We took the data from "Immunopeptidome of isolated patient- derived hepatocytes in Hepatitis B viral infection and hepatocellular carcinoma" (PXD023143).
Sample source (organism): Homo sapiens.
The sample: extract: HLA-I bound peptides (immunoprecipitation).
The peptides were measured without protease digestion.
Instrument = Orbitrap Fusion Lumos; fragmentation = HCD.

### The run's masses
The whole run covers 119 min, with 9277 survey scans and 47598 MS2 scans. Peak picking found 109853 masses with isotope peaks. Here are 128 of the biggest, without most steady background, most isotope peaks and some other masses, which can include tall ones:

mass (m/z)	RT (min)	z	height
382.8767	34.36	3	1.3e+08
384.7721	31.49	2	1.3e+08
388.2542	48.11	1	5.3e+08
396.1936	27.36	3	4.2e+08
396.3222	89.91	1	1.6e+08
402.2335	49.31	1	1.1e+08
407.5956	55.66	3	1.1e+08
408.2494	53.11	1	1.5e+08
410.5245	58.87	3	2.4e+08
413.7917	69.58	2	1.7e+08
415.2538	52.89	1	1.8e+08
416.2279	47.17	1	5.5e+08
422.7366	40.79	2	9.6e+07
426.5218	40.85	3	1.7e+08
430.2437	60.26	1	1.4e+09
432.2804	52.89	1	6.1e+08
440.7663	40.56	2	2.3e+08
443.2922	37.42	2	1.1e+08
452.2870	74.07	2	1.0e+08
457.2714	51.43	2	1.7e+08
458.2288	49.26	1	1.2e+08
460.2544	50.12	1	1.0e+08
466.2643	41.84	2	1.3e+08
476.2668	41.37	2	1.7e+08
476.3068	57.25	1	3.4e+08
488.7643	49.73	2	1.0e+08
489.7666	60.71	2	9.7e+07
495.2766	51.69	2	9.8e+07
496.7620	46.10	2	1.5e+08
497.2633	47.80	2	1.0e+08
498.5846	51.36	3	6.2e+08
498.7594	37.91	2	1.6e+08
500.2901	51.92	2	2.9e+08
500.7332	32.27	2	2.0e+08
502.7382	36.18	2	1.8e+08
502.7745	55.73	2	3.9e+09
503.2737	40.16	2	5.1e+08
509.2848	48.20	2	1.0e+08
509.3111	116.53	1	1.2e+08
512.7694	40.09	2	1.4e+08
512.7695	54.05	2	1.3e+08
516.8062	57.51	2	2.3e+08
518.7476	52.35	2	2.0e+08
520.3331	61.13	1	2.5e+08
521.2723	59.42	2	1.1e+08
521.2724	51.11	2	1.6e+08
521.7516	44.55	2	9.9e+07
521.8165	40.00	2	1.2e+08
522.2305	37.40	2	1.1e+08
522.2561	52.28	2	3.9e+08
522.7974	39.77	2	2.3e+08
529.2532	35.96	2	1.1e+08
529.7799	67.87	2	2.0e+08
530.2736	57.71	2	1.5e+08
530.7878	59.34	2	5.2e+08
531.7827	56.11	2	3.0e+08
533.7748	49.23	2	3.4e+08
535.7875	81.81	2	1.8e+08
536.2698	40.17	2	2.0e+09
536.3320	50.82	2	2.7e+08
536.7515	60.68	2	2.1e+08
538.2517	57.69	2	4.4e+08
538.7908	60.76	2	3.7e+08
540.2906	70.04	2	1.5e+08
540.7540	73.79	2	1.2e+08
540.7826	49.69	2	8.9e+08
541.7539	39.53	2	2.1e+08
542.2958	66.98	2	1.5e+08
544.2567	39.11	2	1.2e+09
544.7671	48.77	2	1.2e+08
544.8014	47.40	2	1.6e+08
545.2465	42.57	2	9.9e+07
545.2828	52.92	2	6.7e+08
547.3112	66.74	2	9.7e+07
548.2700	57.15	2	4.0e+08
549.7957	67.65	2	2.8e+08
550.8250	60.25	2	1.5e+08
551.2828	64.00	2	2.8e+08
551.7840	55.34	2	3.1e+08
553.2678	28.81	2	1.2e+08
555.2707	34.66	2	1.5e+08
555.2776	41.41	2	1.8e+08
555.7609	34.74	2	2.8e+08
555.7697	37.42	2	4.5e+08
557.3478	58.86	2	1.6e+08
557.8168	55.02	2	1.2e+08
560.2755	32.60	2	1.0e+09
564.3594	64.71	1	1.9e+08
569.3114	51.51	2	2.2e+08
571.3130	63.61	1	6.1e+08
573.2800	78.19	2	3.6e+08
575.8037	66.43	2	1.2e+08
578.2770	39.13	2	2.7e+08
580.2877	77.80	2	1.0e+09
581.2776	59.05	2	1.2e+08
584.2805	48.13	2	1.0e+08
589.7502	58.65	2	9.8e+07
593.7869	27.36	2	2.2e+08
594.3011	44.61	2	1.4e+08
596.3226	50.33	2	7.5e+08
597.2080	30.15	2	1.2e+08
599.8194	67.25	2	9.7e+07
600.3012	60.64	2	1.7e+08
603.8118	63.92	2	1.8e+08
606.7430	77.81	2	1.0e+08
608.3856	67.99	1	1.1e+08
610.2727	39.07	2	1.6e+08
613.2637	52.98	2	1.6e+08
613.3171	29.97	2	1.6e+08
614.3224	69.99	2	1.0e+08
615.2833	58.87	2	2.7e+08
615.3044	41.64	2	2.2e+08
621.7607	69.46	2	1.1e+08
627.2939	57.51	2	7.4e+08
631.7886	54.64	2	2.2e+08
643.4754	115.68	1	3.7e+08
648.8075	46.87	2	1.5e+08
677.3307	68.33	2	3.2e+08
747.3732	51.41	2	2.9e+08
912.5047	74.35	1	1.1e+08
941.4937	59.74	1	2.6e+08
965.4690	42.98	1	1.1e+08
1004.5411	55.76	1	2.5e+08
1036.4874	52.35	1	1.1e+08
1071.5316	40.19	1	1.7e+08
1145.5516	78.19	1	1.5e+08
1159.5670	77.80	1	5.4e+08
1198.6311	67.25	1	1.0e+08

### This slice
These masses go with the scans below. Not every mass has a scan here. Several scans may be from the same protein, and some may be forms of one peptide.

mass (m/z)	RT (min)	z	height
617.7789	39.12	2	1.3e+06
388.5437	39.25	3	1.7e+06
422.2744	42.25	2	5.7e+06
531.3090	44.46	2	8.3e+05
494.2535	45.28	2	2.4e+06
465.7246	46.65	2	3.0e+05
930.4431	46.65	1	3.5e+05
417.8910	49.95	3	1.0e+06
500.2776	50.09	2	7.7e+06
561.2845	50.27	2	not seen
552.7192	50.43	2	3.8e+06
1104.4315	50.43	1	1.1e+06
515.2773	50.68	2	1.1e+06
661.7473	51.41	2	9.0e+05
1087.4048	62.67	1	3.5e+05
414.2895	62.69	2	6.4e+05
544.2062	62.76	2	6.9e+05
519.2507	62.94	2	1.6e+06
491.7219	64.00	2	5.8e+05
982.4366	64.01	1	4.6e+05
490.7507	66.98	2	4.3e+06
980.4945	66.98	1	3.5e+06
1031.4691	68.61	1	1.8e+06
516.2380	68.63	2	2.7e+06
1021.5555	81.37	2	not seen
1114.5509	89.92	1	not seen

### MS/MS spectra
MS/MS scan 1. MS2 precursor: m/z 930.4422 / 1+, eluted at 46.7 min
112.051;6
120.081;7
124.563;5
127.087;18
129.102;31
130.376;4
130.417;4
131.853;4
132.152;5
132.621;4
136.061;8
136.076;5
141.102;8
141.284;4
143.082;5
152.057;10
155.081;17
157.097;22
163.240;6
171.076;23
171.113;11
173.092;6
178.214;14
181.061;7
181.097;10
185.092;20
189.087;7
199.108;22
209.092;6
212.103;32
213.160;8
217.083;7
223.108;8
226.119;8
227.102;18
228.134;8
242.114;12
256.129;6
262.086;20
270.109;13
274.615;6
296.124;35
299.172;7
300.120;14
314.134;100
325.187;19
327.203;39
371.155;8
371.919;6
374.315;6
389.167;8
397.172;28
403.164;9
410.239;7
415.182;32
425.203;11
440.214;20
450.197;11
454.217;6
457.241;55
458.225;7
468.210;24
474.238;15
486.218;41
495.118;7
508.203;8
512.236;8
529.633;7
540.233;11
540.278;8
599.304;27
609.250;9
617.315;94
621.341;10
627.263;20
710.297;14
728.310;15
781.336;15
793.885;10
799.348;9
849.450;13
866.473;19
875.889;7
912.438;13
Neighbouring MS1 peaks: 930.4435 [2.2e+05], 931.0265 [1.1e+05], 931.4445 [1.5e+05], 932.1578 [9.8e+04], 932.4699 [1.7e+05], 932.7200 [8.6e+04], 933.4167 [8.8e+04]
Best match: SPEPTDTAL
How sure: near certain, 99%
Assigned peaks:
157.097  a2
185.092  b2
314.134  b3
389.167  TDTA internal
415.182  PTDT internal
425.203  PEPT internal
486.218  PTDTA internal
512.236  b5
540.233  PEPTD internal
599.304  y6-H2O
609.250  b6-H2O
617.315  y6
627.263  b6
710.297  b7-H2O
728.310  b7
781.336  b8-H2O
799.348  b8
912.438  parent-H2O

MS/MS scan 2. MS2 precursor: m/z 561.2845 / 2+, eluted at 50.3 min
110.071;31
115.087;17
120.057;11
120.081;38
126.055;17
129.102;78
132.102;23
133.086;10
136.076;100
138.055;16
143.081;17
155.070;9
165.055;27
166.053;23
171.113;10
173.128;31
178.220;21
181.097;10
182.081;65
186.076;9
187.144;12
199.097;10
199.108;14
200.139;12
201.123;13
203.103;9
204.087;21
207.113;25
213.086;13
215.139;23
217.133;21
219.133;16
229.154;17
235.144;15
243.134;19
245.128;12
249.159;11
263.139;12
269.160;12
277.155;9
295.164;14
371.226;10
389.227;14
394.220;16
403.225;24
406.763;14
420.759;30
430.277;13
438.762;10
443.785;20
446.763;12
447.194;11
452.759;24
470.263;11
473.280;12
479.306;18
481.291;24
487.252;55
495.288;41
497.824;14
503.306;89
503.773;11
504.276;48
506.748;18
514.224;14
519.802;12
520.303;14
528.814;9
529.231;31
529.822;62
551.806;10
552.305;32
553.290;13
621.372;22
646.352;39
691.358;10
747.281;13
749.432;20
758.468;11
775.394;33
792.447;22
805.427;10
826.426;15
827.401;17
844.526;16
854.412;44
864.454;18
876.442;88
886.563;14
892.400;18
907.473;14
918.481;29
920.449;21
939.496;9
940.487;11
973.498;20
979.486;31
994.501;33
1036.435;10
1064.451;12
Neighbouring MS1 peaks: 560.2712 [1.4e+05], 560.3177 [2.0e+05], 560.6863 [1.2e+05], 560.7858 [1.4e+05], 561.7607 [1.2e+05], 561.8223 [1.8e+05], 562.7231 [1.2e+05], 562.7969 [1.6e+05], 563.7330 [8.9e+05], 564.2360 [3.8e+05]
Best match: AADDQGRLLY
How sure: near certain, 99%
Assigned peaks:
115.087  a2
136.076  Imm-Y
143.081  b2
182.081  y1
277.155  y2-H2O
295.164  y2
621.372  y5
749.432  y6
827.401  b8
864.454  y7
940.487  b9
979.486  y8

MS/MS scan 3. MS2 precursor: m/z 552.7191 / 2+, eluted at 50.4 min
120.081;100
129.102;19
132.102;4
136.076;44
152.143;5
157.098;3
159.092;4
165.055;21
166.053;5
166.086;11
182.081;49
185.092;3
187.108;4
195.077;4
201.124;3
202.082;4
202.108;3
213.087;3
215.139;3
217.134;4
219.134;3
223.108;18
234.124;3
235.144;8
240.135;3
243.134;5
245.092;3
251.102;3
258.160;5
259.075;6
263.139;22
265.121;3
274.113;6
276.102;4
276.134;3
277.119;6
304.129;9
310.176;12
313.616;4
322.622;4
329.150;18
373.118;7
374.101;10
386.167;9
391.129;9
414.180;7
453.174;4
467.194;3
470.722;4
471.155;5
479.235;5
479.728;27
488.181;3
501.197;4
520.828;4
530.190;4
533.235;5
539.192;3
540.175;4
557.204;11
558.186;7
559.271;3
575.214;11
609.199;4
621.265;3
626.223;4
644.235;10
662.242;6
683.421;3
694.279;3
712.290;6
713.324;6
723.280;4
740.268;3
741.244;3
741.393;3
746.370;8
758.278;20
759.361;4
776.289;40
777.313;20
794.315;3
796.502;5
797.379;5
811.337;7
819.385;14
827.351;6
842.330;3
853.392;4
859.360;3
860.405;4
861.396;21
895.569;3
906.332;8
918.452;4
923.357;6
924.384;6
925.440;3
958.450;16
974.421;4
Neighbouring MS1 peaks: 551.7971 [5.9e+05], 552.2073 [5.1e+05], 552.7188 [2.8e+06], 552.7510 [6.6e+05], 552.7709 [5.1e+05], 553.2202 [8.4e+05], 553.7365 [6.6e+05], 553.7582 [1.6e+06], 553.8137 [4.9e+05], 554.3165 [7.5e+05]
Best match: QM(ox)DPSSNFY
How sure: near certain, 99%
Assigned peaks:
120.081  Imm-F
136.076  Imm-Y
157.098  PS-CO internal
182.081  y1
185.092  PS internal
202.082  SN internal
213.087  DP internal
259.075  b2-NH3
276.102  b2
329.150  y2
373.118  b3-H2O
374.101  b3-NH3
386.167  PSSN internal
391.129  b3
471.155  b4-NH3
488.181  b4
533.235  PSSNF internal
557.204  b5-H2O
558.186  b5-NH3
575.214  b5
644.235  b6-H2O
662.242  b6
712.290  b7-CH4SO
758.278  b7-H2O
776.289  b7
859.360  b8-CH4SO
906.332  b8-NH3
923.357  b8

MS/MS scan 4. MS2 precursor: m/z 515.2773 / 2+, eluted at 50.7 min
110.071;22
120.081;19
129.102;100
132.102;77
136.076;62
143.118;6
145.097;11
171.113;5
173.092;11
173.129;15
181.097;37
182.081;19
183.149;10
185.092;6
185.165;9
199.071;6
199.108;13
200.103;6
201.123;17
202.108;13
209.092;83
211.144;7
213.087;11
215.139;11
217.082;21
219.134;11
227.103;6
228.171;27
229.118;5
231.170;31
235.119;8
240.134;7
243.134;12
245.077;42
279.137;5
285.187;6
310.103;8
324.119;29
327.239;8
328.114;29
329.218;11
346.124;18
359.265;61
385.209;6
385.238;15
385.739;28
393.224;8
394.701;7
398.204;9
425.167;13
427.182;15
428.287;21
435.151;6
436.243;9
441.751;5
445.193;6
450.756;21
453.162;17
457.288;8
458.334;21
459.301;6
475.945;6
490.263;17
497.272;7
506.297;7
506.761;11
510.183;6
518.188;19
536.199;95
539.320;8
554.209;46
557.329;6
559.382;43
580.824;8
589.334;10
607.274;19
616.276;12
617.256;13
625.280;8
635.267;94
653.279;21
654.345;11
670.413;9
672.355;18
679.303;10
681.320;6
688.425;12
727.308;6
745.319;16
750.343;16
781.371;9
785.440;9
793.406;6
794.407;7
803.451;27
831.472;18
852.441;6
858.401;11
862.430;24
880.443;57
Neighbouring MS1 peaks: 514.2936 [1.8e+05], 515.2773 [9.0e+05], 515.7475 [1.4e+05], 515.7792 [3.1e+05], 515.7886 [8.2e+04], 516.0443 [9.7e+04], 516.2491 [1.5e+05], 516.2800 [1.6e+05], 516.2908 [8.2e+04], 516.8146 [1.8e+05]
Best match: EPDETVKVL
How sure: near certain, 99%
Assigned peaks:
132.102  y1
199.108  a2
209.092  b2-H2O
227.103  b2
231.170  y2
324.119  b3-H2O
327.239  VKV internal
328.114  DET-H2O internal
329.218  TVK internal
346.124  DET internal
359.265  y3
393.224  y7-H2O²⁺
428.287  TVKV internal
441.751  y8-H2O²⁺
445.193  DETV internal
450.756  y8²⁺
453.162  b4-H2O
458.334  y4
506.761  parent-NH3²⁺
554.209  b5-H2O
559.382  y5
653.279  b6-H2O
670.413  y6-H2O
688.425  y6
781.371  b7-H2O
785.440  y7-H2O
803.451  y7
880.443  b8-H2O

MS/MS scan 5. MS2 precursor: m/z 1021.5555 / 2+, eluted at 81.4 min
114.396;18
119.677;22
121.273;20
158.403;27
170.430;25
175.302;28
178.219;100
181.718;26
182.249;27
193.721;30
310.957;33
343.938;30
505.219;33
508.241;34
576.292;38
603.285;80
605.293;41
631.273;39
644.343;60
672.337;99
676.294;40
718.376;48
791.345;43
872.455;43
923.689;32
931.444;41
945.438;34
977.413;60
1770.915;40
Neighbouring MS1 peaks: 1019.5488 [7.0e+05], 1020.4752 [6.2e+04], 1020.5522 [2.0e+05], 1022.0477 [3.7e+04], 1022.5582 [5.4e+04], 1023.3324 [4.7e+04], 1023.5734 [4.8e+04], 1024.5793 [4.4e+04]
Best match: unidentified

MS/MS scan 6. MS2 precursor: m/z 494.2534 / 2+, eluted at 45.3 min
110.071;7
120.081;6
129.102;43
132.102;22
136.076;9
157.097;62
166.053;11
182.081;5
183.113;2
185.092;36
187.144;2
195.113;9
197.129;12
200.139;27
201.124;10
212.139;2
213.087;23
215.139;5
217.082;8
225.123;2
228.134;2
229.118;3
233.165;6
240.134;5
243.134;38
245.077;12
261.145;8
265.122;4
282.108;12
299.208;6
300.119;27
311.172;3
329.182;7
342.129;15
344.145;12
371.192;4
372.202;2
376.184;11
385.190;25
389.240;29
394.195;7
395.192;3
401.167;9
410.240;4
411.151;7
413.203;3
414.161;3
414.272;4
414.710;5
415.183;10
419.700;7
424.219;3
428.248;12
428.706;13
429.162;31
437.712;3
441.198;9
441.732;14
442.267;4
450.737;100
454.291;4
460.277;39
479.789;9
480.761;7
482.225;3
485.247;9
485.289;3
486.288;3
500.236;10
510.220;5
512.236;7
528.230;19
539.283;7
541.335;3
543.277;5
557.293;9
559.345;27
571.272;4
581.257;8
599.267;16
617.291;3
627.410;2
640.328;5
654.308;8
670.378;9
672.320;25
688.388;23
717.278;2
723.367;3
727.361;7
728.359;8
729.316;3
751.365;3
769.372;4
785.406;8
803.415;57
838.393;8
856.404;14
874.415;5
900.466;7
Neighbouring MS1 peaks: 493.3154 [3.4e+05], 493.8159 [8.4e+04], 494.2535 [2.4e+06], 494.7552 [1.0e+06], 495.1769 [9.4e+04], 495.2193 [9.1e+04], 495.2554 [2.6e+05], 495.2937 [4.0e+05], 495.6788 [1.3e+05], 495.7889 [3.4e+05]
Best match: SPDEVAKEL
How sure: near certain, 99%
Assigned peaks:
132.102  y1
157.097  a2
185.092  b2
200.139  AK internal
201.124  EV-CO internal
213.087  PD internal
217.082  DE-CO internal
229.118  EV internal
243.134  y2-H2O
245.077  DE internal
261.145  y2
282.108  b3-H2O
299.208  VAK internal
300.119  b3
311.172  AKE-H2O internal
329.182  AKE internal
342.129  PDE internal
344.145  DEV internal
389.240  y3
401.167  a4
411.151  b4-H2O
415.183  DEVA internal
419.700  b8-H2O²⁺
428.248  EVAK internal
428.706  b8²⁺
429.162  b4
441.198  PDEV internal
441.732  y8-H2O²⁺
442.267  y4-H2O
450.737  y8²⁺
460.277  y4
485.247  parent-H2O²⁺
500.236  a5
510.220  b5-H2O
512.236  PDEVA internal
528.230  b5
541.335  y5-H2O
559.345  y5
571.272  a6
581.257  b6-H2O
599.267  b6
640.328  PDEVAK internal
670.378  y6-H2O
688.388  y6
727.361  b7
785.406  y7-H2O
803.415  y7
838.393  b8-H2O
856.404  b8
900.466  y8

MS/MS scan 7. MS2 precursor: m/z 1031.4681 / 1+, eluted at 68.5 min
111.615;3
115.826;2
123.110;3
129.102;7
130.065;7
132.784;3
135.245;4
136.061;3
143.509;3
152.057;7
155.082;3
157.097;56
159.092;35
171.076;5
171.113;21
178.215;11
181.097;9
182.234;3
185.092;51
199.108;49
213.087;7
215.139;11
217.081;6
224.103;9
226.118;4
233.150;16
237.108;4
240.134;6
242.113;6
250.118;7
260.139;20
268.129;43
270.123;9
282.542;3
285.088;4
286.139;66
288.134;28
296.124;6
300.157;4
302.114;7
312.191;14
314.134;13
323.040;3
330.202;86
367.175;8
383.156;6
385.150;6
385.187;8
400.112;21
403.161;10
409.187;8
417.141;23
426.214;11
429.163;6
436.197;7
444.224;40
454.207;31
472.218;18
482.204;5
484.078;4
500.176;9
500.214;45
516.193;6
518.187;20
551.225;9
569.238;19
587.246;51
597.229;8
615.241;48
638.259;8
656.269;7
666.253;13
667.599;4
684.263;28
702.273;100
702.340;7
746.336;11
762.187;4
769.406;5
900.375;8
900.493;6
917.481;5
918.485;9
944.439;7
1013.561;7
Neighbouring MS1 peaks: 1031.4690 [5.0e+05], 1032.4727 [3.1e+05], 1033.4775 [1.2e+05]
Best match: SPTWDDPTL
How sure: near certain, 99%
Assigned peaks:
157.097  a2
159.092  Imm-W
171.113  PT-CO internal
181.097  PT-H2O internal
185.092  b2
199.108  PT internal
213.087  DP internal
215.139  y2-H2O
233.150  y2
260.139  TW-CO internal
270.123  TW-H2O internal
286.139  b3
288.134  TW internal
296.124  DPT-H2O internal
302.114  WD internal
312.191  y3-H2O
314.134  DPT internal
330.202  y3
367.175  PTW-H2O internal
385.150  TWD-H2O internal
385.187  PTW internal
403.161  TWD internal
417.141  WDD internal
429.163  DDPT internal
444.224  a4
454.207  b4-H2O
472.218  b4
500.214  PTWD internal
518.187  TWDD internal
569.238  b5-H2O
587.246  b5
615.241  PTWDD internal
684.263  b6-H2O
702.273  b6
746.336  y6
900.375  b8
944.439  y8

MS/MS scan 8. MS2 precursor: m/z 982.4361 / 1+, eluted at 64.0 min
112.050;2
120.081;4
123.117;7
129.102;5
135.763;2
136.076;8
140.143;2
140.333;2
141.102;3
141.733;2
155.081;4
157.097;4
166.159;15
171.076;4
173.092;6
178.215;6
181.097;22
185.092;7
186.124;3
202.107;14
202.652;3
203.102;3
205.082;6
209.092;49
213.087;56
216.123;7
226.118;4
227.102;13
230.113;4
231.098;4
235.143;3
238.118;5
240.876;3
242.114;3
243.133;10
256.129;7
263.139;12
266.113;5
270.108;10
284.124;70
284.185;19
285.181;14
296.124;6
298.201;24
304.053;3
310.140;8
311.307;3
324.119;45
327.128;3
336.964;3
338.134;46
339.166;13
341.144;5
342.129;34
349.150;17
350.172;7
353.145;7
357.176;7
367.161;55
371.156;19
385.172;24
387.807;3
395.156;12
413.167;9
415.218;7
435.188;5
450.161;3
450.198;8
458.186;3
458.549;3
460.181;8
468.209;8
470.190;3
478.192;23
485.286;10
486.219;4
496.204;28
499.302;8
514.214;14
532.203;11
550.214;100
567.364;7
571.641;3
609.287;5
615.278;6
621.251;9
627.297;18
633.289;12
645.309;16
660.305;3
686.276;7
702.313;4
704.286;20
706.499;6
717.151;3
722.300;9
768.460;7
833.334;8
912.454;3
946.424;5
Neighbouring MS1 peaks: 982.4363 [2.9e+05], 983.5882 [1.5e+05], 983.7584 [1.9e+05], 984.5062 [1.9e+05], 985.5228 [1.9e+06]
Best match: (pyro)-QPEPDATEL
How sure: near certain, 99%
Assigned peaks:
181.097  a2
209.092  b2
243.133  y2-H2O
284.124  PDA internal
310.140  a3
324.119  EPD-H2O internal
338.134  b3
342.129  EPD internal
385.172  PDAT internal
413.167  EPDA internal
415.218  y4-H2O
435.188  b4
514.214  PDATE internal
532.203  b5-H2O
550.214  b5
621.251  b6
627.297  y6-H2O
645.309  y6
704.286  b7-H2O
722.300  b7
833.334  b8-H2O

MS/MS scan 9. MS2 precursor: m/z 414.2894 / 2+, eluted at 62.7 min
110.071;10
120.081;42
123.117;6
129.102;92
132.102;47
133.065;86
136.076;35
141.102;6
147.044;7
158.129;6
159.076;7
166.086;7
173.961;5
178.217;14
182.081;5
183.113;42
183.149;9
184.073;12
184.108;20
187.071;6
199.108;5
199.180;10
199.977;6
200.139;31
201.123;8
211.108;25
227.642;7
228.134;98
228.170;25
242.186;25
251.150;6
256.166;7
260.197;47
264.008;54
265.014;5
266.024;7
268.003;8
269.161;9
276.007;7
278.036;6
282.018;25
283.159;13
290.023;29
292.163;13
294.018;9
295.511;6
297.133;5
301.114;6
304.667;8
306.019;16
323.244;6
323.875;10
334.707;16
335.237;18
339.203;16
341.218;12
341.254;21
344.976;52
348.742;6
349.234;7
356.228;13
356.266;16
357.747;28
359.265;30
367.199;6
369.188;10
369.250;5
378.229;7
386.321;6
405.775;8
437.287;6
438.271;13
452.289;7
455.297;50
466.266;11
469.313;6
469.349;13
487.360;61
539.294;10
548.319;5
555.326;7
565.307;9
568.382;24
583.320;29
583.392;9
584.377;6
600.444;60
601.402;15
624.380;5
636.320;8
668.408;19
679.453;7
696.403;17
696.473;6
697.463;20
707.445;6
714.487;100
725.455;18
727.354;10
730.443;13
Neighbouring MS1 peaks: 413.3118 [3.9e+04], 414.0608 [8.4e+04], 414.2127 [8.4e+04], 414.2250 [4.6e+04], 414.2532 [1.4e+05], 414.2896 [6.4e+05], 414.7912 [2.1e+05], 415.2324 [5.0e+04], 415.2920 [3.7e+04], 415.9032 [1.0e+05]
Best match: LNIKVKL
How sure: very likely, 90%
Assigned peaks:
132.102  y1
200.139  a2
211.108  b2-NH3
228.134  b2
242.186  y2-H2O
260.197  y2
341.218  b3
341.254  y3-H2O
348.742  b6²⁺
349.234  y6-NH3²⁺
356.228  NIK internal
356.266  KVK internal
357.747  y6²⁺
359.265  y3
405.775  parent-NH3²⁺
452.289  b4-NH3
455.297  NIKV internal
469.313  b4
469.349  y4-H2O
487.360  y4
568.382  b5
600.444  y5
679.453  b6-NH3
696.473  b6
697.463  y6-NH3
714.487  y6

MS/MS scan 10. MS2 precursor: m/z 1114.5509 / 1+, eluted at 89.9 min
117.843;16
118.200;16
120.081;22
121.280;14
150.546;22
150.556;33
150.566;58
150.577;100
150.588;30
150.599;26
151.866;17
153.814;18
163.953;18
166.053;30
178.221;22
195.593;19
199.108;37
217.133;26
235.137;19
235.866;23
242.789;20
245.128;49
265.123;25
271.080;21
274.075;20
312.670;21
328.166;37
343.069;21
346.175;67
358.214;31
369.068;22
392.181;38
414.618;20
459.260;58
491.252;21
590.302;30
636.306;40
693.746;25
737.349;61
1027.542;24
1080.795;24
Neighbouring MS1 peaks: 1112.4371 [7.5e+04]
Best match: TPFLYDLVM(ox)
How sure: near certain, 99%
Assigned peaks:
120.081  Imm-F
166.053  y1
199.108  b2
265.123  y2
346.175  b3
358.214  PFL internal
392.181  LYD internal
459.260  b4
491.252  YDLV internal
636.306  PFLYD internal
737.349  b6

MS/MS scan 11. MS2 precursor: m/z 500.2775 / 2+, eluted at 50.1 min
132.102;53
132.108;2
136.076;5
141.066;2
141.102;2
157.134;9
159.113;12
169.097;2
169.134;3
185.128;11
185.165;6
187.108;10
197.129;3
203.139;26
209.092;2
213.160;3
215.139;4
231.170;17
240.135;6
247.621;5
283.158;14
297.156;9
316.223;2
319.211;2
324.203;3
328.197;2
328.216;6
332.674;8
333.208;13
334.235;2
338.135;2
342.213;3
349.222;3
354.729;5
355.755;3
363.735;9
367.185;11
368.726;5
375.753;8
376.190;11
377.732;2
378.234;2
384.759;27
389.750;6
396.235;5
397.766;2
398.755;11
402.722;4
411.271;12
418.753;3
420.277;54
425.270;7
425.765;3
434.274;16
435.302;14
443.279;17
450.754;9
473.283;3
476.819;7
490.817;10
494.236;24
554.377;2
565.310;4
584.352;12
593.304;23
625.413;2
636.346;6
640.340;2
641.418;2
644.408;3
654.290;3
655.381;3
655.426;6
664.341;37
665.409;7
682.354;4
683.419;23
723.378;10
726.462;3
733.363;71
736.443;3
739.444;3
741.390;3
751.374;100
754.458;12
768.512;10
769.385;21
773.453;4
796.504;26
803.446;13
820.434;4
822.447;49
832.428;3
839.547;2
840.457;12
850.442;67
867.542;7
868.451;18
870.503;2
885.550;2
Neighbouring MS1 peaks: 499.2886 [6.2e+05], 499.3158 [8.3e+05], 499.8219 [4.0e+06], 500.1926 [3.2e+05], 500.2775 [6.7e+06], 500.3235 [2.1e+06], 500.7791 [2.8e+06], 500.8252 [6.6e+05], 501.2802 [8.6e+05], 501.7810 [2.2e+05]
Best match: EPERVASVL
How sure: near certain, 99%
Assigned peaks:
132.102  y1
209.092  b2-H2O
213.160  y2-H2O
231.170  y2
247.621  b4-H2O²⁺
297.156  b5-H2O²⁺
332.674  b6-H2O²⁺
338.135  b3-H2O
376.190  b7-H2O²⁺
494.236  b4-H2O
593.304  b5-H2O
640.340  PERVAS internal
644.408  y6
664.341  b6-H2O
682.354  b6
741.390  a7
751.374  b7-H2O
769.385  b7
773.453  y7
840.457  a8
850.442  b8-H2O
868.451  b8
870.503  y8
Looks chimeric with: EIRGKVLAL/2 at m/z 499.82, with y2 203.139, y3 316.223, b5 584.352, b6 683.419, b7 796.504, b8 867.542

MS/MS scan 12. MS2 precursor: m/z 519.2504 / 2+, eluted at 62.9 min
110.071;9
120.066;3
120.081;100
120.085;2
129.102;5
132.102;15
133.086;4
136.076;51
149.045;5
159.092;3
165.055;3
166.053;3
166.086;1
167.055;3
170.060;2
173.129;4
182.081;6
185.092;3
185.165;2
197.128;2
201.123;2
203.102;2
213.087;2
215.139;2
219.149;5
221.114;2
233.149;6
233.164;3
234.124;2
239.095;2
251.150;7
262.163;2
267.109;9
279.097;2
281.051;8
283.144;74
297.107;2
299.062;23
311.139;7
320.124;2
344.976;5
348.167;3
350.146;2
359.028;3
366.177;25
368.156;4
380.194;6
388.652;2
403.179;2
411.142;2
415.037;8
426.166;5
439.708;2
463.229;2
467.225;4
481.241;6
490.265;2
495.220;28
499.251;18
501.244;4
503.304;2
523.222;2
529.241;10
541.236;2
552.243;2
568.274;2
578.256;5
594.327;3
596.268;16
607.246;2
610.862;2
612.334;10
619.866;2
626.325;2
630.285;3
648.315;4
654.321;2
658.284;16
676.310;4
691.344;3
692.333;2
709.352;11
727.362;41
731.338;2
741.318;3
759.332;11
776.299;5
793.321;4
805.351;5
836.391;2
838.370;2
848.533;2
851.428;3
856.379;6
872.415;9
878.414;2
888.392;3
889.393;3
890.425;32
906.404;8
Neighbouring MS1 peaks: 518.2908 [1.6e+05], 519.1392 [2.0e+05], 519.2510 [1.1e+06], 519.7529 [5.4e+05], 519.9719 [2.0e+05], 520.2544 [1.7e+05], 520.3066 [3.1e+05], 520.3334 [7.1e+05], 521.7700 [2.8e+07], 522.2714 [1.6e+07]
Best match: FYDLHETL
How sure: near certain, 99%
Assigned peaks:
110.071  Imm-H
120.081  Imm-F
132.102  y1
136.076  Imm-Y
215.139  y2-H2O
233.149  y2
251.150  LH internal
267.109  HE internal
279.097  YD internal
283.144  a2
311.139  b2
350.146  HET-H2O internal
366.177  DLH internal
368.156  HET internal
380.194  LHE internal
403.179  b6²⁺
426.166  b3
481.241  y4-H2O
495.220  DLHE internal
499.251  y4
529.241  YDLH internal
594.327  y5-H2O
612.334  y5
648.315  a5
676.310  b5
709.352  y6-H2O
727.362  y6
805.351  b6
872.415  y7-H2O
888.392  b7-H2O
890.425  y7
906.404  b7

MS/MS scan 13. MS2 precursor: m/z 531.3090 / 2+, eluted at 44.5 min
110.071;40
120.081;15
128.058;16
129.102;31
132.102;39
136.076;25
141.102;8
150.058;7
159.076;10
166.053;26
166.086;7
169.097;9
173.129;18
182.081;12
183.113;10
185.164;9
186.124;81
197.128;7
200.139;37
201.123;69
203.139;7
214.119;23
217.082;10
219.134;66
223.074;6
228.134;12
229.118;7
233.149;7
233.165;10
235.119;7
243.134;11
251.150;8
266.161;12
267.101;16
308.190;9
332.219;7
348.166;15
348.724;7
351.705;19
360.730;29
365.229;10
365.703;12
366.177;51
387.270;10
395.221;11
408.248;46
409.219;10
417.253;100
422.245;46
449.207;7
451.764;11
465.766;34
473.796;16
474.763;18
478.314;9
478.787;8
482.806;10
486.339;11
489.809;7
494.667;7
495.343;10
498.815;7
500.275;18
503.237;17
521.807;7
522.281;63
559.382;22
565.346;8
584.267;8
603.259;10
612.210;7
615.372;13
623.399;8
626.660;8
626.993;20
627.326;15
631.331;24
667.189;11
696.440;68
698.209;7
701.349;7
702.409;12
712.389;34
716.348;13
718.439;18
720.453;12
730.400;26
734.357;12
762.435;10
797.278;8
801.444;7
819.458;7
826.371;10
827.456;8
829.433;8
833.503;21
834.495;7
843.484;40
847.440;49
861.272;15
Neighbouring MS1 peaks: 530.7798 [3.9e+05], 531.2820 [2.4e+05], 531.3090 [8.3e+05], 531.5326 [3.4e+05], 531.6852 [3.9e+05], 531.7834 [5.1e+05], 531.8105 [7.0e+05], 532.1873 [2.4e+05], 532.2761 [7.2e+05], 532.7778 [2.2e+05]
Best match: DIHHKVLSL
How sure: near certain, 99%
Assigned peaks:
110.071  Imm-H
132.102  y1
201.123  a2
219.134  y2
229.118  b2
251.150  IH internal
266.161  HK internal
332.219  y3
348.166  b3-H2O
348.724  y6²⁺
365.229  HKV internal
365.703  b6²⁺
366.177  b3
408.248  y7-H2O²⁺
417.253  y7²⁺
422.245  b7²⁺
465.766  b8²⁺
473.796  y8²⁺
478.314  HKVL internal
503.237  b4
559.382  y5
631.331  b5
696.440  y6
702.409  a6
712.389  b6-H2O
730.400  b6
833.503  y7
843.484  b7

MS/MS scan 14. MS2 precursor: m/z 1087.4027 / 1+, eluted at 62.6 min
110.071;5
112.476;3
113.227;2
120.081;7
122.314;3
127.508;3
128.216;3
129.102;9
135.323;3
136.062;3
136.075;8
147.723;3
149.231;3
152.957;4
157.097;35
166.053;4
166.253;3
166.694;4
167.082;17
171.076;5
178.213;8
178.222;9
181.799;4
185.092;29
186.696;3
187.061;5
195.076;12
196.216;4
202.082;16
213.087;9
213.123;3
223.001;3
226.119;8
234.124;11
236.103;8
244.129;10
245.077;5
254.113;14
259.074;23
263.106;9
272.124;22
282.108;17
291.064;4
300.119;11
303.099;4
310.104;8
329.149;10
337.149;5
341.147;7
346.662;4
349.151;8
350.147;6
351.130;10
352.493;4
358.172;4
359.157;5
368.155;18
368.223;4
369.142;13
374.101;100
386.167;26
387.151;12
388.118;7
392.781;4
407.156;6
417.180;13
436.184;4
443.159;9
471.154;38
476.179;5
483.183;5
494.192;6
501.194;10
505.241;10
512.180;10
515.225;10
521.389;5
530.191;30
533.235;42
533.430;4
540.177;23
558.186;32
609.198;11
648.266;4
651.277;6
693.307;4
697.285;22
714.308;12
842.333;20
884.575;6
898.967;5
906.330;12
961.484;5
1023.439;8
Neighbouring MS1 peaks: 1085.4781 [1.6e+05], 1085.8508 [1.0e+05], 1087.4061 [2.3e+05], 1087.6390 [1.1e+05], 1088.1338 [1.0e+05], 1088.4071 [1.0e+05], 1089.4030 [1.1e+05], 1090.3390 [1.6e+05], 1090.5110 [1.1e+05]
Against scan 3, the neutral mass is about 17.03 Da lighter. The peaks in common include that scan's y2. Shifted by that mass: that scan's b2 to 259.074, b3 to 374.101, b4 to 471.154, b5 to 558.186, b8 to 906.330.
Best match: (pyro)-QM(ox)DPSSNFY
How sure: near certain, 99%
Assigned peaks:
120.081  Imm-F
136.075  Imm-Y
195.076  b2-CH4SO
254.113  PSS-H2O internal
259.074  b2
272.124  PSS internal
282.108  DPS-H2O internal
300.119  DPS internal
310.104  b3-CH4SO
329.149  y2
349.151  SNF internal
374.101  b3
386.167  PSSN internal
387.151  DPSS internal
407.156  b4-CH4SO
436.184  SSNF internal
443.159  a4
471.154  b4
530.191  a5
533.235  PSSNF internal
540.177  b5-H2O
558.186  b5
697.285  y6-NH3
714.308  y6
842.333  b8-CH4SO
906.330  b8

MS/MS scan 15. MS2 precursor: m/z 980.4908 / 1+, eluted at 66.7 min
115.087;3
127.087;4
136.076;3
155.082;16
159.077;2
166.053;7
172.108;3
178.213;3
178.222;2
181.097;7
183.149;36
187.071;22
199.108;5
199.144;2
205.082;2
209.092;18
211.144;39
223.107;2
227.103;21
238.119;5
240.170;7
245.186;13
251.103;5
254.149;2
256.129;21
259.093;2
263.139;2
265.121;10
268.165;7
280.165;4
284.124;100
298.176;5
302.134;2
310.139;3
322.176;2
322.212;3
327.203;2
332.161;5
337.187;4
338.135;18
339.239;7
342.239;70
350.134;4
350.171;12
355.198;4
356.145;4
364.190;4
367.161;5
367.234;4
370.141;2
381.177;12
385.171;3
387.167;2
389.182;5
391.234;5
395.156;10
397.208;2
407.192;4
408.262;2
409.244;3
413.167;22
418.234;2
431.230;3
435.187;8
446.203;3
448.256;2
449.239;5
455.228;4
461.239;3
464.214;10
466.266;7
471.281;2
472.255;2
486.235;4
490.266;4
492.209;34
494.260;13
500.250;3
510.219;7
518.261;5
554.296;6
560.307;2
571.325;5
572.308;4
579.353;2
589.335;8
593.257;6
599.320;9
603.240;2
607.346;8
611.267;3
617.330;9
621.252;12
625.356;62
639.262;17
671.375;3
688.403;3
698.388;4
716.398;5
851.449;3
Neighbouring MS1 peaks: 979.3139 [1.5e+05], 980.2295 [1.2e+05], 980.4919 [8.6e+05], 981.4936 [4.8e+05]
Best match: EPEPGEPLL
How sure: near certain, 99%
Assigned peaks:
199.108  a2
227.103  b2
245.186  y2
284.124  EPG internal
342.239  y3
356.145  b3
381.177  PEPG internal
397.208  GEPL internal
413.167  EPGE internal
435.187  b4-H2O
471.281  y4
492.209  b5-H2O
494.260  PGEPL internal
510.219  b5
607.346  y6-H2O
611.267  a6
621.252  b6-H2O
625.356  y6
639.262  b6
851.449  y8

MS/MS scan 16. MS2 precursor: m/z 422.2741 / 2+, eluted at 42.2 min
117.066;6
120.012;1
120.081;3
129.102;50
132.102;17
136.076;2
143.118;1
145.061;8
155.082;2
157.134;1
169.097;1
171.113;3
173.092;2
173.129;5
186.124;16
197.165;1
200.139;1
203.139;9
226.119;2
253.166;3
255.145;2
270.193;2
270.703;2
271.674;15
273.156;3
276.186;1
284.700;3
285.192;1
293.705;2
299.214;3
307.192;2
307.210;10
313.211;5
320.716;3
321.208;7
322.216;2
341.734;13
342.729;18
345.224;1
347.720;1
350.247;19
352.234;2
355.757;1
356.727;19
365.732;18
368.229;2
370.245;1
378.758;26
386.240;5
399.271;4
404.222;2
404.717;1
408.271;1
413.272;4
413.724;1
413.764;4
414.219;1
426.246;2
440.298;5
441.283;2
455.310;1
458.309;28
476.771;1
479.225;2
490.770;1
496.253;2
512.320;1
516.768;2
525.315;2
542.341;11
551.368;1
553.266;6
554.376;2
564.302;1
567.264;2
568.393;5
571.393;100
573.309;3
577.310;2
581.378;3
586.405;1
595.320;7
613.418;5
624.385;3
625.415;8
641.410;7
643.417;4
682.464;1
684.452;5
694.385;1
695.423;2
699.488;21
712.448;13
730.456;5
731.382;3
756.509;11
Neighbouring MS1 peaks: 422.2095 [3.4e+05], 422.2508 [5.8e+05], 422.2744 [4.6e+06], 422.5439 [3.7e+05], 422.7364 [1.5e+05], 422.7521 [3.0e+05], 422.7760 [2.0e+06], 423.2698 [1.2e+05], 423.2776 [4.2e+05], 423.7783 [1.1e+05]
Best match: SGKLRVAL
How sure: near certain, 99%
Assigned peaks:
117.066  a2
132.102  y1
143.118  VA-CO internal
145.061  b2
171.113  VA internal
186.124  GK internal
203.139  y2
255.145  b3-H2O
270.193  LR internal
271.674  b5²⁺
273.156  b3
321.208  b6²⁺
341.734  y6-NH3²⁺
347.720  b7-H2O²⁺
350.247  y6²⁺
356.727  b7²⁺
368.229  b4-H2O
370.245  y7-NH3²⁺
378.758  y7²⁺
386.240  b4
413.272  parent-H2O²⁺
413.764  parent-NH3²⁺
440.298  y4-H2O
441.283  y4-NH3
455.310  GKLR internal
458.309  y4
525.315  b5-NH3
542.341  b5
571.393  y5
613.418  a6
624.385  b6-NH3
641.410  b6
682.464  y6-NH3
684.452  a7
695.423  b7-NH3
699.488  y6
712.448  b7
756.509  y7

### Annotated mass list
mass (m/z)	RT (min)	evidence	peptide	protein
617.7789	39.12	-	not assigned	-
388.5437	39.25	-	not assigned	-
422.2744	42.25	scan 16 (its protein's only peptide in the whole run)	SGKLRVAL	TBX21 (rests on one peptide)
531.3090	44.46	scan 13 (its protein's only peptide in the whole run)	DIHHKVLSL	G3BP2 (rests on one peptide)
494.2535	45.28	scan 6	SPDEVAKEL	SH3BP4
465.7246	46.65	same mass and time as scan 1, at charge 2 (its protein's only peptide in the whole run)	SPEPTDTAL	ALPK2 (rests on one peptide)
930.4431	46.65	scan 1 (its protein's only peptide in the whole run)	SPEPTDTAL	ALPK2 (rests on one peptide)
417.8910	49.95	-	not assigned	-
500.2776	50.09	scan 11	EPERVASVL	SH3BP4
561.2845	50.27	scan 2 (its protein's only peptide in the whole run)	AADDQGRLLY	SHH (rests on one peptide)
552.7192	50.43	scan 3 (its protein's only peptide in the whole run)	QM(ox)DPSSNFY	RASGEF1B (rests on one peptide)
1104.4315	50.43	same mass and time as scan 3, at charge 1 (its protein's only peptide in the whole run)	QM(ox)DPSSNFY	RASGEF1B (rests on one peptide)
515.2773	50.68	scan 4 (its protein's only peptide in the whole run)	EPDETVKVL	RAD23A (rests on one peptide)
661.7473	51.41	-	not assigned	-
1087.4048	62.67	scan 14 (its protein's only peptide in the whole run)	(pyro)-QM(ox)DPSSNFY	RASGEF1B (rests on one peptide)
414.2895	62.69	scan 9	LNIKVKL	-
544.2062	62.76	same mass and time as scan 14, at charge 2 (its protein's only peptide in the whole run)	(pyro)-QM(ox)DPSSNFY	RASGEF1B (rests on one peptide)
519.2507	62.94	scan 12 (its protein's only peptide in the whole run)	FYDLHETL	TRIM23 (rests on one peptide)
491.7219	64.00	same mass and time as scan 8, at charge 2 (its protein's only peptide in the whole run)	(pyro)-QPEPDATEL	SNAPC2 (rests on one peptide)
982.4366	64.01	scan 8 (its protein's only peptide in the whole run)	(pyro)-QPEPDATEL	SNAPC2 (rests on one peptide)
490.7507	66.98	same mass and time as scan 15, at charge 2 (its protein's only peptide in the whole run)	EPEPGEPLL	EEFSEC (rests on one peptide)
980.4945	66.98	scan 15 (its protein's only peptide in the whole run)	EPEPGEPLL	EEFSEC (rests on one peptide)
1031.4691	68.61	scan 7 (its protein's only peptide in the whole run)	SPTWDDPTL	GPRC5C (rests on one peptide)
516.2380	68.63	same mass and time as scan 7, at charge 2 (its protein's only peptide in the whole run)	SPTWDDPTL	GPRC5C (rests on one peptide)
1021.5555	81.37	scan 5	not assigned	-
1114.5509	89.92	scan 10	TPFLYDLVM(ox)	RBBP7 (or a close relative)

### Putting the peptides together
- Scans 6 and 11: 2 peptides of SH3 domain-binding protein 4 (SH3BP4, Q9P0V3). These scans cover residues 131-139 and 794-802 of its 963 residues.